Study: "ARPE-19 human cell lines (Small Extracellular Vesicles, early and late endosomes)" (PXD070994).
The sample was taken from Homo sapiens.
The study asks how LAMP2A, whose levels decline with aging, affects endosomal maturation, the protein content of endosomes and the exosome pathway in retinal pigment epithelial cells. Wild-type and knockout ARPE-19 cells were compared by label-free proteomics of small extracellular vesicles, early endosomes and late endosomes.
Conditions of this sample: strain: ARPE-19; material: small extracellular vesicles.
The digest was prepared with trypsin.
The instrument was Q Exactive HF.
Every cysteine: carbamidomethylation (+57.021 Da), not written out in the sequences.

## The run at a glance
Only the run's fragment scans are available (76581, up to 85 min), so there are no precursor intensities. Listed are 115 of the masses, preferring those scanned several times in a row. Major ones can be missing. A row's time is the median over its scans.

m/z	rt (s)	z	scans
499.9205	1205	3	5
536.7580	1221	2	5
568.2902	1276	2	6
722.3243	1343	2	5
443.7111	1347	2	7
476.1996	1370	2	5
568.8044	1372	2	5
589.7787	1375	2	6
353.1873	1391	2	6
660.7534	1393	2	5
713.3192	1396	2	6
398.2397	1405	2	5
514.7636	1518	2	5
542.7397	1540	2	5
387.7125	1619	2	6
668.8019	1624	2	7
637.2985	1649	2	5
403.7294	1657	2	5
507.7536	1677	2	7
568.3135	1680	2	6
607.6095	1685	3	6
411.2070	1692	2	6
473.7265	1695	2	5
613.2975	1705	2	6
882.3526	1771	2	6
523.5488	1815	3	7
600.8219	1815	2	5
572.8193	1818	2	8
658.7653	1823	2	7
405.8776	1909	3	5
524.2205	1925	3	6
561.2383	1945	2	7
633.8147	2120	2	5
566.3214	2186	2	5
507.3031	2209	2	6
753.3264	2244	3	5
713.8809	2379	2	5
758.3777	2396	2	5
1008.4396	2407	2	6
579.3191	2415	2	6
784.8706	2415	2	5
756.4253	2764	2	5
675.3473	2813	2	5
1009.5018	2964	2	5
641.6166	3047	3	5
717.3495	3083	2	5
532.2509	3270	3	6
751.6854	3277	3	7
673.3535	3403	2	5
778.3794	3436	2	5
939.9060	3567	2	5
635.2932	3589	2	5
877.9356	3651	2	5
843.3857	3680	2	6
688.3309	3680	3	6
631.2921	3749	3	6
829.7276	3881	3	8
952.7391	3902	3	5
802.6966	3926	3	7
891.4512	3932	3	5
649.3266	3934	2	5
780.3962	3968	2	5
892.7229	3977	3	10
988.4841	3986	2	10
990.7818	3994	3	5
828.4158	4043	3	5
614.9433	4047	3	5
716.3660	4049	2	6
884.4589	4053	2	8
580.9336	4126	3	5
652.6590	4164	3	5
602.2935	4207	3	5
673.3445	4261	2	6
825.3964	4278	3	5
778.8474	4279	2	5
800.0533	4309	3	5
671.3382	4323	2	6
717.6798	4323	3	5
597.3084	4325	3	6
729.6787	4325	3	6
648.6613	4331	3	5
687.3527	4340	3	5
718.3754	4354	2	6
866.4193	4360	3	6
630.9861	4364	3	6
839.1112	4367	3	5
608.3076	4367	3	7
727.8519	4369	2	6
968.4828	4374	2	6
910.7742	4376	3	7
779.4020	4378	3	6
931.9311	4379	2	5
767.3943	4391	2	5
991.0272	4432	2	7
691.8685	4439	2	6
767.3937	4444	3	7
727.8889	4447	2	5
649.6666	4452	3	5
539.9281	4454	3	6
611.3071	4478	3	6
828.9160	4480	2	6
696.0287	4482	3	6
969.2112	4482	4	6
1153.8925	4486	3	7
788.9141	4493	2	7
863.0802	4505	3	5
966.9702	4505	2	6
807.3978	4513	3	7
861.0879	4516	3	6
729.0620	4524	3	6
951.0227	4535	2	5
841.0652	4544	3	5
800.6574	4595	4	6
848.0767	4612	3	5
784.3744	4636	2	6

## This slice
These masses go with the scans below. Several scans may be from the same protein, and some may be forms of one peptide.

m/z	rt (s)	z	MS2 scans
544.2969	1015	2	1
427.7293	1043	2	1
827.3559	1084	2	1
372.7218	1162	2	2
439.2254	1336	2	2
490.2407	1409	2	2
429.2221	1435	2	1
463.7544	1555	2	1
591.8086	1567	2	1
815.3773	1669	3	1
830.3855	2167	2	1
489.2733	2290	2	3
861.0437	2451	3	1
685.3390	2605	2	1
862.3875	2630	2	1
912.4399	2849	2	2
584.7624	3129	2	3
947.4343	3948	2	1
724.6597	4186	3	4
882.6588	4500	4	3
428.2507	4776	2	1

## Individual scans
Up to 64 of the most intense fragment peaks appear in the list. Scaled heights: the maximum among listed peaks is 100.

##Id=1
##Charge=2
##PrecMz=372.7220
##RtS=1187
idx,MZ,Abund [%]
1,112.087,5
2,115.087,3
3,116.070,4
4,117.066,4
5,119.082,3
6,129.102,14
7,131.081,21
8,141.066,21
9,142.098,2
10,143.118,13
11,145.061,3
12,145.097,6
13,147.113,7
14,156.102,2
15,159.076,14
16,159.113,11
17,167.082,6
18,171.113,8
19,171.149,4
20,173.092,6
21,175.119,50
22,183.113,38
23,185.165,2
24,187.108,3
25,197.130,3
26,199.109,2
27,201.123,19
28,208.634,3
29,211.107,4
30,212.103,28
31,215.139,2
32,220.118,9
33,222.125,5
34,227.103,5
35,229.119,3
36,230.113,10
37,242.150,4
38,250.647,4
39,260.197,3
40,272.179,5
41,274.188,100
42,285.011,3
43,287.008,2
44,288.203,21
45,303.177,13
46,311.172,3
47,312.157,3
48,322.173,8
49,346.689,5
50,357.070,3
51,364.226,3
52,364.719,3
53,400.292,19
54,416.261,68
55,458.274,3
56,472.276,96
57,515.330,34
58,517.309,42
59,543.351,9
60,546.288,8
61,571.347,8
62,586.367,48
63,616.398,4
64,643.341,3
Identified fragments: y3 (416.261) | y1 (175.119) | y5 (586.367) | y4 (515.330) | b3-H2O (212.103) | b2-H2O (141.066) | a2 (131.081) | b2 (159.076) | y2 (303.177) | b3 (230.113) | immonium R-NH3 (112.087) | b4-H2O (311.172)
Possible peptides:
- GTAVLQR: 0.95
Source protein: Plexin-B2 (PLXNB2, O15031)

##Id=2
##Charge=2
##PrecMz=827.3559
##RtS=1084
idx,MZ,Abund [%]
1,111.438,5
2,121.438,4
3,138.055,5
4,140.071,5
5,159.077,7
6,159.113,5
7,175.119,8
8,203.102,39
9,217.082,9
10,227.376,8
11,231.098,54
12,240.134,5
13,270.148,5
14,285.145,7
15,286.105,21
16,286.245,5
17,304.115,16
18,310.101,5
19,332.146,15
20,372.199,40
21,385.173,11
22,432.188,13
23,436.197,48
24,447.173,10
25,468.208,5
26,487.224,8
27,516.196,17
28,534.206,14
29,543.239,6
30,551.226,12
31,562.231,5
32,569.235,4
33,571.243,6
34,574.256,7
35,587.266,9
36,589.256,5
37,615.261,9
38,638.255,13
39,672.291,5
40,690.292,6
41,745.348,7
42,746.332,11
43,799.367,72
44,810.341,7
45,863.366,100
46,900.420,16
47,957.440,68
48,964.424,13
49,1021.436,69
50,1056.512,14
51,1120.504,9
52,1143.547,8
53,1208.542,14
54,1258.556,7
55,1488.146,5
Identified fragments: y8 (863.366) | y8-CH4SO (799.367) | y10 (1021.436) | y10-CH4SO (957.440) | b2 (231.098) | y4 (436.197) | y4-CH4SO (372.199) | a2 (203.102) | internal TDS-H2O (286.105) | b5-H2O (516.196) | y9-CH4SO (900.420) | internal TDS (304.115) | b3 (332.146) | b5 (534.206) | y11-CH4SO (1056.512) | y9 (964.424) | y8++ (432.188) | y6 (638.255) | y5 (551.226) | b4 (447.173) | b6-H2O (615.261) | internal TD (217.082) | y11 (1120.504) | y12-CH4SO (1143.547) | y1 (175.119) | y5-CH4SO (487.224) | y6-CH4SO (574.256) | internal GT (159.077) | b7 (690.292) | b7-H2O (672.291)
Possible peptides:
- TETDSVGTPQSN[Deamidated]GGM[Oxidation]R: 0.99
Source protein: Rac GTPase-activating protein 1 (RACGAP1, Q9H0H5)

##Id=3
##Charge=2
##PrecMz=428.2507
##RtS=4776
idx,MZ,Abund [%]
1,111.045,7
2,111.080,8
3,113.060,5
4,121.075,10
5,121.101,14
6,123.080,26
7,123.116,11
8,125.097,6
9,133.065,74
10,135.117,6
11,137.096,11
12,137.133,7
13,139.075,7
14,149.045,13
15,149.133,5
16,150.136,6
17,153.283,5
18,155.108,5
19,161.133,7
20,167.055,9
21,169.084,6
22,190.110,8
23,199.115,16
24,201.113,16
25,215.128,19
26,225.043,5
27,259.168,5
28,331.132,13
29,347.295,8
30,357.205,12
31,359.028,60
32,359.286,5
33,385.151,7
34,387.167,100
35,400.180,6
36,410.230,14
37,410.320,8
Identified fragments: b5 (400.180)
Possible peptides:
- AVDGGIPVK: 0.25
Source protein: Protocadherin Fat 3 (FAT3, Q8TDW7), if the peptide is right

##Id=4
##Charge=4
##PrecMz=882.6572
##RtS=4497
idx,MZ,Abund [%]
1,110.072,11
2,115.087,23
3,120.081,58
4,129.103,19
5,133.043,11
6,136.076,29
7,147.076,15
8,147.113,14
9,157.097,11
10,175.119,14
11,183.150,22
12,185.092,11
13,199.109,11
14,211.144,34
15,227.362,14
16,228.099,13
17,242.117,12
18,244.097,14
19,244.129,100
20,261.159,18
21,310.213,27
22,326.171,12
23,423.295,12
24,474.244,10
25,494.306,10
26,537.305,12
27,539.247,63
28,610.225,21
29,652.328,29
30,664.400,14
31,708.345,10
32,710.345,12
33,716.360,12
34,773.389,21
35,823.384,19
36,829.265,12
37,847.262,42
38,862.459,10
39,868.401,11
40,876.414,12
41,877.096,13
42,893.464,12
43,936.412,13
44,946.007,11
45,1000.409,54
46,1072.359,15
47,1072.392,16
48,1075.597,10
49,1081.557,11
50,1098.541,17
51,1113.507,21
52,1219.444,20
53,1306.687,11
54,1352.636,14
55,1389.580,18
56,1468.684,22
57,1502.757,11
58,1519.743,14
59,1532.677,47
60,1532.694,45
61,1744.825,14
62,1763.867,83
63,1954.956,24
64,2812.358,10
Identified fragments: immonium F (120.081) | y13 (1532.677) | b7 (847.262) | y17+++ (652.328) | internal PLV (310.213) | y17 (1954.956) | y13-CH4SO (1468.684) | b10++ (610.225) | b10 (1219.444) | y1-H2O (129.103) | y14++ (823.384) | y20++ (1098.541) | b9 (1072.392) | y1 (147.113) | y15 (1744.825) | internal PLVI (423.295) | b7-H2O (829.265) | immonium C(cam) (133.043) | immonium H (110.072)
Possible peptides:
- AHM[Oxidation]EDSCPQFLGPSPLVIPM[Oxidation]NHETDVNFQGK: 0.90
Source protein: Plexin-B2 (PLXNB2, O15031)

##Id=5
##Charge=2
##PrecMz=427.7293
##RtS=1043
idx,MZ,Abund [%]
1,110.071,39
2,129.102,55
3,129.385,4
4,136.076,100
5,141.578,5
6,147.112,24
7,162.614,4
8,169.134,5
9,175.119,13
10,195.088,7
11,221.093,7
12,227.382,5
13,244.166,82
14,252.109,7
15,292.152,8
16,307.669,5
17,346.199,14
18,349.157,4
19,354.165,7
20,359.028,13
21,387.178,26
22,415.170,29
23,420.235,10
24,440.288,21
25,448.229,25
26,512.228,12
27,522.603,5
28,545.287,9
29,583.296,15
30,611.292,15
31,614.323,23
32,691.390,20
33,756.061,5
Identified fragments: immonium Y (136.076) | y2 (244.166) | y1-H2O (129.102) | immonium H (110.071) | b4 (415.170) | a4 (387.178) | y1 (147.112) | y4 (440.288) | y7 (691.390) | a6 (583.296) | b6 (611.292) | y7++ (346.199) | b5 (512.228) | internal GH (195.088) | b2 (221.093) | internal GGH (252.109)
Possible peptides:
- YGGHPVPK: 0.99
Source protein: Filamin-C (FLNC, Q14315)

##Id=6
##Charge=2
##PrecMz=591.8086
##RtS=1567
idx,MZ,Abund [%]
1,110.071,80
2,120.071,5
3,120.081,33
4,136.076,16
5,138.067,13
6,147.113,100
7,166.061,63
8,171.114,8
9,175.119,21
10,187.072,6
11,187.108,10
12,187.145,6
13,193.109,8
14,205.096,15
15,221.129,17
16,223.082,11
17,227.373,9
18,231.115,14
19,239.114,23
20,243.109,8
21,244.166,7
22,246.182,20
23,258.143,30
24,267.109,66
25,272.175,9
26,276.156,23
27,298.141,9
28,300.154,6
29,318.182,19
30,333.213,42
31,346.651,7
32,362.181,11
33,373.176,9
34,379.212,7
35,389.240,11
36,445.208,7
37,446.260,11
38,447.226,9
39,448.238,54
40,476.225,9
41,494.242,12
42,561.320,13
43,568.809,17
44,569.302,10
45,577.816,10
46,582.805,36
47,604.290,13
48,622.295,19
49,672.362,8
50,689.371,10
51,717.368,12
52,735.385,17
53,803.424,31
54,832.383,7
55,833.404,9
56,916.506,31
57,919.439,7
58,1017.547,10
Identified fragments: y1 (147.113) | immonium H (110.071) | b2 (267.109) | prec-H2O++ (582.805) | y9 (916.506) | y8 (803.424) | a2 (239.114) | y4 (446.260) | b3-H2O (362.181) | internal EVA (300.154)
Possible peptides:
- HELASAQEVAK: 0.90
Source protein: Centrosomal protein of 164 kDa (CEP164, Q9UPV0)

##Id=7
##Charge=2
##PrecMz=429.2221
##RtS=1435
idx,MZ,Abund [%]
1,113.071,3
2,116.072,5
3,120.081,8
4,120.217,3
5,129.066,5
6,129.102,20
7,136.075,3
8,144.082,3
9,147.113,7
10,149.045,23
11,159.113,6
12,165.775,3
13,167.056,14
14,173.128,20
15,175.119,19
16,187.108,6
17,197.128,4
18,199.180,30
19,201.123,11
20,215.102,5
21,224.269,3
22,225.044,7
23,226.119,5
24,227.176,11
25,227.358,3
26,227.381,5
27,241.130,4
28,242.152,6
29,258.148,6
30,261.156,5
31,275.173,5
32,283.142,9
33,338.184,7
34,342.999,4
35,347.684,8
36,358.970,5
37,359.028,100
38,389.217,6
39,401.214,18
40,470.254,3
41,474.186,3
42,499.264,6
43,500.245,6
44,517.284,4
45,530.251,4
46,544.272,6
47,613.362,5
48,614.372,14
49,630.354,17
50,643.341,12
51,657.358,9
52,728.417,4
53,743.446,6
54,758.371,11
Identified fragments: y1 (175.119) | y3 (401.214) | y5 (643.341) | y6 (758.371) | a2 (187.108) | b2 (215.102) | y4 (530.251)
Possible peptides:
- VDLEPER: 0.90
Source protein: Ras-related protein Rap-2c (RAP2C, Q9Y3L5)

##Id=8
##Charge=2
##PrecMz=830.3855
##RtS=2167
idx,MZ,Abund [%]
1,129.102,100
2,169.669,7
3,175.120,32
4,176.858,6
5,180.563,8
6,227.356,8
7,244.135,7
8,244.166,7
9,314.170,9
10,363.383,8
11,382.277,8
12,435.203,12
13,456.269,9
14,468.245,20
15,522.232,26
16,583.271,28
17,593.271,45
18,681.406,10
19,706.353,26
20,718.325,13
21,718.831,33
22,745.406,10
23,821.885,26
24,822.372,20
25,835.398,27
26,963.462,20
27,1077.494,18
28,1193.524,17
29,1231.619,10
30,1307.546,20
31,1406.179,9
Identified fragments: y5 (593.271) | y1 (175.120) | b5 (583.271) | y7 (835.398) | y6 (706.353) | prec-NH3++ (821.885) | y4 (522.232) | y11 (1307.546) | b4 (468.245) | y8 (963.462) | y9 (1077.494) | y12++ (718.325) | y3 (435.203) | internal EIA (314.170)
Possible peptides:
- [Gln->pyro-Glu]-QIKDDNQEIASMER: 0.99
Source protein: Intraflagellar transport protein 74 homolog (IFT74, Q96LB3)

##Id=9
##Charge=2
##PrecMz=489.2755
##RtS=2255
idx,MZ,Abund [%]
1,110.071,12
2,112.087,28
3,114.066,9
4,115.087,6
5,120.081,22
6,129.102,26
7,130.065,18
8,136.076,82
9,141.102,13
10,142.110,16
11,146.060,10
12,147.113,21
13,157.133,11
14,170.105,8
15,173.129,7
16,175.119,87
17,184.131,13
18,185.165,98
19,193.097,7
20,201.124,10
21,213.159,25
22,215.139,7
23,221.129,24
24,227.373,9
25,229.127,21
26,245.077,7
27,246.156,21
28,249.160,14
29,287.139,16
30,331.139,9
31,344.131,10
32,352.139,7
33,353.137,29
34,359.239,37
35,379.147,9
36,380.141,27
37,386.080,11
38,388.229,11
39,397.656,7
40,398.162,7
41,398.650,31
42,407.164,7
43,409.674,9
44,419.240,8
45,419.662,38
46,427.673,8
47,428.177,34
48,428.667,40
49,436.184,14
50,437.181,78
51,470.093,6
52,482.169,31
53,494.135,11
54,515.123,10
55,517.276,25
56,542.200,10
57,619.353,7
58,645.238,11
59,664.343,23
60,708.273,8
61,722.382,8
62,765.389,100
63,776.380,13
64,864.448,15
Identified fragments: y6 (765.389) | a2 (185.165) | y1 (175.119) | immonium R-NH3 (112.087) | b2 (213.159) | y4 (517.276) | y5 (664.343) | immonium F (120.081) | y7 (864.448) | y3 (388.229)
Possible peptides:
- LVTFENVR: 0.90
Source protein: Protein transport protein Sec31A (SEC31A, O94979)

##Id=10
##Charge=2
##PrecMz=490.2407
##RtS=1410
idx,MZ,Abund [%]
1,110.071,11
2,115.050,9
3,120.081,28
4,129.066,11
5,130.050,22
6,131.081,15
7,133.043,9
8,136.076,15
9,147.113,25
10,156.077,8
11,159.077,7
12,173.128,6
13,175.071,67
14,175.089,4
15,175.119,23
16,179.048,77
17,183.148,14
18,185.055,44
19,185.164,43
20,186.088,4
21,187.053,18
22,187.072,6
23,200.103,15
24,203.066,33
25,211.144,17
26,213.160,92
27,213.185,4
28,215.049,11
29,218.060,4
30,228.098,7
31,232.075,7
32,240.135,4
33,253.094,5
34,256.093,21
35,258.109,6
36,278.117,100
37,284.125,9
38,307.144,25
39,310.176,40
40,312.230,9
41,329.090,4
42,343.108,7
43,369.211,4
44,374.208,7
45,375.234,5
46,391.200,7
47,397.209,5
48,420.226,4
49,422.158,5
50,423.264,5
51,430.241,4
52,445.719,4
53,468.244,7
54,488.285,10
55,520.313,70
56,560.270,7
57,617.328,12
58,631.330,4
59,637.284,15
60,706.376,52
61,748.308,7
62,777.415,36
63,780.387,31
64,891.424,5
Identified fragments: y4 (520.313) | a2 (175.071) | y6 (706.376) | b2-H2O (185.055) | y2 (310.176) | y7 (777.415) | b2 (203.066) | y1 (147.113) | b3-H2O (256.093) | immonium Y (136.076) | internal GEP (284.125) | internal PLY (374.208) | internal AGE (258.109) | internal GEPL (397.209) | y3 (423.264)
Possible peptides:
- DSAGEPLYK: 0.99
Source protein: Plexin-B2 (PLXNB2, O15031)

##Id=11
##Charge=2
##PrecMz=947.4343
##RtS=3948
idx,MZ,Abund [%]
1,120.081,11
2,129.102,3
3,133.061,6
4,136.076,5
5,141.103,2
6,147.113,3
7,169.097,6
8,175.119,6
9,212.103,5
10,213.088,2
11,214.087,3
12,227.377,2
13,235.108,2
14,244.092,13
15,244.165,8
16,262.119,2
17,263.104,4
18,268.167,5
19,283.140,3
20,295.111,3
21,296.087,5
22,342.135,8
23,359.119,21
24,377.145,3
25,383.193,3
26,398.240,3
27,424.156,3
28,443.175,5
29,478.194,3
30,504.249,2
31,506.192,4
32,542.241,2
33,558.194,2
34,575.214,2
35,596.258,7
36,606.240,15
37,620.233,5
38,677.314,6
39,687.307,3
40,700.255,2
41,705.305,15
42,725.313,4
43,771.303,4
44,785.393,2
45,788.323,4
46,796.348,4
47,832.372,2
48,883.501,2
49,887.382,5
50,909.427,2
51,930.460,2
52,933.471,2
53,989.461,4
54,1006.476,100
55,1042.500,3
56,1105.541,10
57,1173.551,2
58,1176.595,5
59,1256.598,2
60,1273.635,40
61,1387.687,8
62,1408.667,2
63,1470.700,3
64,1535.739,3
Identified fragments: y8 (1006.476) | y11 (1273.635) | b3 (359.119) | b2 (244.092) | immonium F (120.081) | y9 (1105.541) | y12 (1387.687) | y4 (596.258) | internal PA (169.097) | y1 (175.119) | y10 (1176.595) | b8 (887.382) | internal PAV (268.167) | b5 (620.233) | internal NP (212.103) | y6 (796.348) | b7-NH3 (771.303) | y8-NH3 (989.461) | b4 (506.192) | y5 (725.313) | internal DF (263.104) | b7 (788.323) | internal NPA (283.140) | a4 (478.194) | internal DFN (377.145) | y7 (909.427) | y11-NH3 (1256.598) | internal DF-CO (235.108) | b6-NH3 (700.255) | internal PA-CO (141.103) | internal FN (262.119)
Possible peptides:
- DQDFNPAVPLAENFCR isolated at M+1: 0.90
Source protein: Prothrombin (F2, P00735, Bos taurus), a common contaminant

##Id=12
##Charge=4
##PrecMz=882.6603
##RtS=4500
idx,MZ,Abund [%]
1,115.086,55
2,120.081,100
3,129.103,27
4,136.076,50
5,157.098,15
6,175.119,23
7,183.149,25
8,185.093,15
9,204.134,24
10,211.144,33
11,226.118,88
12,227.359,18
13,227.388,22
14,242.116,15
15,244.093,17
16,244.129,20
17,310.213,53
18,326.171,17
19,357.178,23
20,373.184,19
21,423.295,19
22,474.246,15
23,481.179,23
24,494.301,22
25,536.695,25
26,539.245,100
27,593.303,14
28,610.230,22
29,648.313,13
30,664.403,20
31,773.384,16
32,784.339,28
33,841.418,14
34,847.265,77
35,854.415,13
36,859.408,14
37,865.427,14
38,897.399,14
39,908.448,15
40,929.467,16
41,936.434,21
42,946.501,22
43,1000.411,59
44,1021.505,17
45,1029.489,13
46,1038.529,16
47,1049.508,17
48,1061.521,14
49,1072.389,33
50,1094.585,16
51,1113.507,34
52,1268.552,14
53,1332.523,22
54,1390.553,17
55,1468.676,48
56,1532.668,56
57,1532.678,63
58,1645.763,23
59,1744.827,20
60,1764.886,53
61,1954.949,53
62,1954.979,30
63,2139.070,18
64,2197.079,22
The same precursor as scan 4 and at about the same time. Shared peaks include scan 4's b7, b9, b10++, y13, y15 and y17.
Identified fragments: immonium F (120.081) | b7 (847.265) | y13 (1532.678) | internal PLV (310.213) | y13-CH4SO (1468.676) | b9 (1072.389) | y17 (1954.979) | y1-H2O (129.103) | b9++ (536.695) | y2 (204.134) | y14 (1645.763) | b10++ (610.230) | internal PSPLV (494.301) | b11 (1332.523) | y15 (1744.827) | internal PLVI (423.295) | internal PQF (373.184) | y19 (2139.070) | y18++ (1021.505) | y16++ (929.467) | internal GPS (242.116) | y8 (908.448) | y19-NH3++ (1061.521) | y5 (593.303)
Possible peptides:
- AHM[Oxidation]EDSCPQFLGPSPLVIPM[Oxidation]NHETDVNFQGK: 0.90
Source protein: Plexin-B2 (PLXNB2, O15031)

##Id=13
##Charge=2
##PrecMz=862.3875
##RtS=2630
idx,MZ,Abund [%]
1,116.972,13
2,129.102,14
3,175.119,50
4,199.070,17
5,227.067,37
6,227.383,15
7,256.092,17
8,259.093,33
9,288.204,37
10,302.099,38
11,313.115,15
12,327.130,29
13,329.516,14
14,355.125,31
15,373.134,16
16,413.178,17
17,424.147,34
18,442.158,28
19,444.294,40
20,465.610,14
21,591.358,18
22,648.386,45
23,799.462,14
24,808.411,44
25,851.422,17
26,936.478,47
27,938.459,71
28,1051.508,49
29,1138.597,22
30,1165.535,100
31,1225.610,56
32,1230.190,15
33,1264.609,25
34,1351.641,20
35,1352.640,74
Identified fragments: y10 (1165.535) | y1 (175.119) | y9 (1051.508) | y8 (936.478) | y6 (648.386) | y7 (808.411) | y4 (444.294) | b3 (302.099) | y2 (288.204) | b2-H2O (227.067) | b4-H2O (355.125) | b5-H2O (442.158) | y11 (1264.609) | y12 (1351.641) | y5 (591.358) | b4 (373.134)
Possible peptides:
- EDGASVNDQCGFGVLR: 0.99
Source protein: Tetraspanin-10 (TSPAN10, Q9H1Z9)

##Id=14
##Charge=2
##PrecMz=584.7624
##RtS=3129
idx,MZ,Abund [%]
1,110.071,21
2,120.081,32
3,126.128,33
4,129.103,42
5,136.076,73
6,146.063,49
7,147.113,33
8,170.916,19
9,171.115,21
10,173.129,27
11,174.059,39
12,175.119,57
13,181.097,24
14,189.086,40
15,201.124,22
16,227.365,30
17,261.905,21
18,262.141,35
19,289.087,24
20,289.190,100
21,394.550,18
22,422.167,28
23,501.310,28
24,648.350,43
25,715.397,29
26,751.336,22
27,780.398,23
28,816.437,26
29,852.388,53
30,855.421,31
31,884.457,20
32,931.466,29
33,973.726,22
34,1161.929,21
Identified fragments: y1 (175.119) | a1 (146.063) | y5 (648.350) | b1 (174.059) | y8-CH4SO (931.466) | y6-CH4SO (715.397) | y4 (501.310) | y7-CH4SO (816.437) | b2 (289.087)
Possible peptides:
- [Acetyl]-MDTMM[Oxidation]LNVR: 0.98
Source protein: Rac GTPase-activating protein 1 (RACGAP1, Q9H0H5)

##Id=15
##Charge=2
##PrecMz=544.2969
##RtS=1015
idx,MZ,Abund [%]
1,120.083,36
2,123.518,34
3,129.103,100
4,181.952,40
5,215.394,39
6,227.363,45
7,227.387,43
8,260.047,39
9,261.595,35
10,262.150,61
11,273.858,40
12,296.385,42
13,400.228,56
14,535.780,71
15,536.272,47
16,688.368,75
Identified fragments: y6 (688.368) | prec-NH3++ (535.780) | y2 (262.150) | b3 (400.228)
Possible peptides:
- KRDPISESR: 0.90
Source protein: Frizzled-6 (FZD6, O60353)

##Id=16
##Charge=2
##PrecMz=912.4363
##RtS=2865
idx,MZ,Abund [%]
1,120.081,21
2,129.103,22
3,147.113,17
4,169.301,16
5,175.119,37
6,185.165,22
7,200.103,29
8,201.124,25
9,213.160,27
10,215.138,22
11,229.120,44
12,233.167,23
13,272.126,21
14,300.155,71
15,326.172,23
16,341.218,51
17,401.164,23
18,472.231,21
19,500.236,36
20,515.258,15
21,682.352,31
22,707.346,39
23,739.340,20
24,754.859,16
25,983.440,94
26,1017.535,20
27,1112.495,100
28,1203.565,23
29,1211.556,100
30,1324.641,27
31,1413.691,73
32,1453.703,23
Identified fragments: y10 (1112.495) | y11 (1211.556) | y9 (983.440) | b3 (300.155) | b2 (229.120) | y1 (175.119) | b5 (500.236) | y6 (682.352) | y12 (1324.641) | internal IV (213.160) | a2 (201.124) | internal IV-CO (185.165) | internal EAA (272.126)
Possible peptides:
- VEAAEIVEGEDSAYSVR: 0.99
Source protein: Filamin-C (FLNC, Q14315)

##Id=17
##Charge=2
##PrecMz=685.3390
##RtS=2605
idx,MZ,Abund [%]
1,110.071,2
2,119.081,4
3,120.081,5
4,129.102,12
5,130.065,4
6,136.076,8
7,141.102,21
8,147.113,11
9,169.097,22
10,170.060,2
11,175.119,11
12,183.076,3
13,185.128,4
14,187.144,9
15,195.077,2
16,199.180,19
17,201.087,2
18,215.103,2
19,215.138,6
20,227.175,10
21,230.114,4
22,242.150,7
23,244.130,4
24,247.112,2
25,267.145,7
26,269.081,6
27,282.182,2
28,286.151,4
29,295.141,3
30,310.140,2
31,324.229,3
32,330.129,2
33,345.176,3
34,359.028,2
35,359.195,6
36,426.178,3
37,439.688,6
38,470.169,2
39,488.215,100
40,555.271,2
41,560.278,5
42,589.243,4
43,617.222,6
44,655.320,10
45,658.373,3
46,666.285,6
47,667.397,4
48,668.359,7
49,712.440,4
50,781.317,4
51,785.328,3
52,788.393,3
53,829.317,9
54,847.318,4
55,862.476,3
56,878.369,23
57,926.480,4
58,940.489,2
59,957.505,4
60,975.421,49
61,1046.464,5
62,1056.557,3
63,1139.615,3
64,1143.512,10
Identified fragments: y8++ (488.215) | y8 (975.421) | y7 (878.369) | internal PA (169.097) | internal PA-CO (141.102) | a2 (199.180) | y1-H2O (129.102) | y1 (147.113) | y10 (1143.512) | b2 (227.175) | y3 (359.195) | y7++ (439.688) | y5 (666.285) | immonium F (120.081) | y9 (1046.464) | y6 (781.317) | y2-H2O (244.130) | b3 (324.229) | internal LPA (282.182) | internal PPD (310.140) | internal PPDC (470.169)
Possible peptides:
- ILPAPPDCFPDK: 0.90
Source protein: Filamin-C (FLNC, Q14315)

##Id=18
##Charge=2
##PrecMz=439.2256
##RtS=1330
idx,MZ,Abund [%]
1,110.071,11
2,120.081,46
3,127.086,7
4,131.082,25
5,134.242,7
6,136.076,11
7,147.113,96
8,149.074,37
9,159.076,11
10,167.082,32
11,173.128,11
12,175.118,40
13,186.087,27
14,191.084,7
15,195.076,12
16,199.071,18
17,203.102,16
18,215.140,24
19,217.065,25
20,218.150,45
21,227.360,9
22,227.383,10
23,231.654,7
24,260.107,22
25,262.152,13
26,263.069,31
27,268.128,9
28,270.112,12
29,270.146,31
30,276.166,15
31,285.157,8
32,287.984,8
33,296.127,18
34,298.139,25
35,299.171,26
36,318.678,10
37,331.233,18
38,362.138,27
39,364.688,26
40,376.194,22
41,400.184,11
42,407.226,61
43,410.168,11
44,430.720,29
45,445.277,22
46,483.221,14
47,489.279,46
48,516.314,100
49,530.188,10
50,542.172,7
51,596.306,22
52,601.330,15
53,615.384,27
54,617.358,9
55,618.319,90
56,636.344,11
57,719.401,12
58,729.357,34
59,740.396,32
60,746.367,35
Identified fragments: y5 (516.314) | y1 (147.113) | prec-CH4SO++ (407.226) | y2 (218.150) | b2 (263.069) | y6 (615.384) | b3 (362.138) | internal ANL (299.171) | b3-CH4SO (298.139) | b6-CH4SO (596.306) | y4 (445.277) | b2-CH4SO (199.071) | y3 (331.233) | b5-CH4SO (483.221) | internal DVAN (400.184) | b5-NH3 (530.188) | internal VAN (285.157)
Possible peptides:
- M[Oxidation]DVANLAK: 0.99
Source protein: Rac GTPase-activating protein 1 (RACGAP1, Q9H0H5)

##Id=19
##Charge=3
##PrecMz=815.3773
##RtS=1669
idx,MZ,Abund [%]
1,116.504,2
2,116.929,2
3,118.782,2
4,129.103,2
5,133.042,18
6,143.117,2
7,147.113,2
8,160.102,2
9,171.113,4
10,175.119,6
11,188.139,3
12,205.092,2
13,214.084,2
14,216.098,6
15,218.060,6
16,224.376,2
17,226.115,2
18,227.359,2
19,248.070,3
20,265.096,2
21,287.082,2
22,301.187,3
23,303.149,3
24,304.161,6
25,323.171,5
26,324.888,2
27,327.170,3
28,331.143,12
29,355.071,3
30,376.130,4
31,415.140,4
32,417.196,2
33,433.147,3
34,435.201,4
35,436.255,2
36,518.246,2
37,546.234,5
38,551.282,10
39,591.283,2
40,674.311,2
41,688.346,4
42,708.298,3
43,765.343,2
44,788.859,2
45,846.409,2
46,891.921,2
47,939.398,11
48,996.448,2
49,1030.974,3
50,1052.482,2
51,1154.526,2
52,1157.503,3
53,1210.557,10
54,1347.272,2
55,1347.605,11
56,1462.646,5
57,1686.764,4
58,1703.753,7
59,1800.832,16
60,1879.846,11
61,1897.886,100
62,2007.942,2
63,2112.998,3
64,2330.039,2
Identified fragments: -
Possible peptides: no reliable match

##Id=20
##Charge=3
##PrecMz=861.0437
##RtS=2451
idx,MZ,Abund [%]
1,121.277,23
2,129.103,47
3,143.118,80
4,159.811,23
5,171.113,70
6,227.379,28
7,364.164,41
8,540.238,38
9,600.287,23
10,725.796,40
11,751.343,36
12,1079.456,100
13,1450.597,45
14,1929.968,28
Identified fragments: y10 (1079.456) | a2 (143.118) | b2 (171.113) | y1-H2O (129.103) | y13 (1450.597) | y3 (364.164) | y13++ (725.796) | y10++ (540.238) | y7 (751.343)
Possible peptides:
- GLLDSEDCKLPCNPCATTNACGK: 0.60

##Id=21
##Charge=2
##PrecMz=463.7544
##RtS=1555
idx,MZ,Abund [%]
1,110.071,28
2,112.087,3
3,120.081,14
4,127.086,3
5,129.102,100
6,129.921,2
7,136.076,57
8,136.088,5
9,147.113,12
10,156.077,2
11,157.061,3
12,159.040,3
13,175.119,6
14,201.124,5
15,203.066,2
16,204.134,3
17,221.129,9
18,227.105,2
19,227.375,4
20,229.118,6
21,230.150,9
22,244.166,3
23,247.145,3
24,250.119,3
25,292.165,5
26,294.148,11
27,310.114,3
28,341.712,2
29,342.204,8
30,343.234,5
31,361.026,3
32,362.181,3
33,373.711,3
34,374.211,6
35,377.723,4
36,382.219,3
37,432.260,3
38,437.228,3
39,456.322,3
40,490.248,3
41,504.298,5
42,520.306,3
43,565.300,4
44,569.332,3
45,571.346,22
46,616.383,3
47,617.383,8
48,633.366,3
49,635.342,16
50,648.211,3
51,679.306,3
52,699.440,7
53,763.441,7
Identified fragments: y1-H2O (129.102) | immonium Y (136.076) | y5-CH4SO (571.346) | y5 (635.342) | y1 (147.113) | y2 (294.148) | y2-CH4SO (230.150) | internal DLL (342.204) | y6-CH4SO (699.440) | y6 (763.441) | internal LLM[Oxidation] (374.211) | b2 (292.165) | y3-CH4SO (343.234) | y6-NH3++ (373.711) | y6++ (382.219) | y4 (520.306) | b5 (633.366)
Possible peptides:
- YKDLLM[Oxidation]K: 0.98
Source protein: Rac GTPase-activating protein 1 (RACGAP1, Q9H0H5)

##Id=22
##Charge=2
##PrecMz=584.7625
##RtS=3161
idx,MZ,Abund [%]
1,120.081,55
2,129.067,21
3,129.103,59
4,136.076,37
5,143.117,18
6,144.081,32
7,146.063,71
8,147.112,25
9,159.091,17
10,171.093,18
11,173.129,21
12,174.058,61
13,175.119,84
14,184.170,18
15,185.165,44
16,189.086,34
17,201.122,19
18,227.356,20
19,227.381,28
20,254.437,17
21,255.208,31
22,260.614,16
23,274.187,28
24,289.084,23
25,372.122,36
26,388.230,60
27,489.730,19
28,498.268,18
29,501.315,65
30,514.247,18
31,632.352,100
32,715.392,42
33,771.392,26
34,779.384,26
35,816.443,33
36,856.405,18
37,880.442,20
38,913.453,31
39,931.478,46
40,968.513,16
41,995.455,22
The same precursor as scan 14. A modification may sit on another residue here, which would move the fragments between the two sites. Recurring here: scan 14's b1, b2, y1 and y4.
Identified fragments: y5 (632.352) | y1 (175.119) | a1 (146.063) | y4 (501.315) | b1 (174.058) | y3 (388.230) | y6-CH4SO (715.392) | b3-H2O (372.122) | y7-CH4SO (816.443) | y2 (274.187) | y6 (779.384) | b2 (289.084) | y8 (995.455) | y7 (880.442) | y8-NH3++ (489.730)
Possible peptides:
- [Acetyl]-MDTM[Oxidation]MLNVR: 0.98
Source protein: Rac GTPase-activating protein 1 (RACGAP1, Q9H0H5)

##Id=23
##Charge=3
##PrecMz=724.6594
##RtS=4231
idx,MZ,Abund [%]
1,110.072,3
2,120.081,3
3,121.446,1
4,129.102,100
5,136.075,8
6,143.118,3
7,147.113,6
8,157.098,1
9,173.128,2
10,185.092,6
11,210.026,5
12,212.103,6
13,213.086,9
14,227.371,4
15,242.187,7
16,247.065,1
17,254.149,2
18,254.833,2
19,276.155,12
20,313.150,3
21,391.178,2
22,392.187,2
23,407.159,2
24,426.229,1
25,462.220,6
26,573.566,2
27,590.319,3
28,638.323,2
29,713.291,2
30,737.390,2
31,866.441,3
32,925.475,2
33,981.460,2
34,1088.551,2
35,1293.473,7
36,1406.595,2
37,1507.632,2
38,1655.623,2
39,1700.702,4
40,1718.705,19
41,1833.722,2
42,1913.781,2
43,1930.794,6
Identified fragments: y1-H2O (129.102) | b2 (242.187) | y1 (147.113) | y4 (462.220) | y16 (1930.794) | immonium F (120.081) | y5 (590.319) | y16-NH3 (1913.781) | y15 (1833.722)
Possible peptides:
- KIPSLGM[Oxidation]CFCEENKEEGK: 0.65
Source protein: Ubiquitin-associated and SH3 domain-containing protein A (UBASH3A, P57075), if the peptide is right

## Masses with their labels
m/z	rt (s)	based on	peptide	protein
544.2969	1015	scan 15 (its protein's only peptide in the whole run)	KRDPISESR	FZD6 (rests on one peptide)
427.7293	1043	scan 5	YGGHPVPK	FLNC
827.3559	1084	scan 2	TETDSVGTPQSN[Deamidated]GGM[Oxidation]R	RACGAP1
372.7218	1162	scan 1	GTAVLQR	PLXNB2
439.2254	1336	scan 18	M[Oxidation]DVANLAK	RACGAP1
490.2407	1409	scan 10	DSAGEPLYK	PLXNB2
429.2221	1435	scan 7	VDLEPER	RAP2C
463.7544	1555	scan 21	YKDLLM[Oxidation]K	RACGAP1
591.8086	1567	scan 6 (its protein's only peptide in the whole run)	HELASAQEVAK	CEP164 (rests on one peptide)
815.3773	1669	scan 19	no label	-
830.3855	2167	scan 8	[Gln->pyro-Glu]-QIKDDNQEIASMER	IFT74
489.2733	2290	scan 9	LVTFENVR	SEC31A
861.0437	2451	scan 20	GLLDSEDCKLPCNPCATTNACGK (uncertain)	-
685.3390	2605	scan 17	ILPAPPDCFPDK	FLNC
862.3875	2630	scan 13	EDGASVNDQCGFGVLR	TSPAN10
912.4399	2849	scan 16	VEAAEIVEGEDSAYSVR	FLNC
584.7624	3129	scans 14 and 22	[Acetyl]-MDTM[Oxidation]MLNVR	RACGAP1
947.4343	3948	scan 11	DQDFNPAVPLAENFCR isolated at M+1	F2 of Bos taurus, a contaminant
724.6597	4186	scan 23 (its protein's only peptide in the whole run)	KIPSLGM[Oxidation]CFCEENKEEGK (uncertain)	UBASH3A, if the peptide is right (rests on one peptide)
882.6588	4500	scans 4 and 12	AHM[Oxidation]EDSCPQFLGPSPLVIPM[Oxidation]NHETDVNFQGK	PLXNB2
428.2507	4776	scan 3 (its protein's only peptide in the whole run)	AVDGGIPVK (only a guess)	FAT3, if the peptide is right (rests on one peptide)

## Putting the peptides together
- Scans 1, 4, 10 and 12: 3 peptides of Plexin-B2 (PLXNB2, O15031). These scans cover residues 381-387, 660-690 and 1415-1423 of its 1838 residues.
- Scans 2, 14, 18, 21 and 22: 4 peptides of Rac GTPase-activating protein 1 (RACGAP1, Q9H0H5). These scans cover residues 1-9, 54-60, 270-285 and 491-498 of its 632 residues.
- Scans 5, 16 and 17: 3 peptides of Filamin-C (FLNC, Q14315). These scans cover residues 658-669, 1230-1237 and 2261-2277 of its 2725 residues.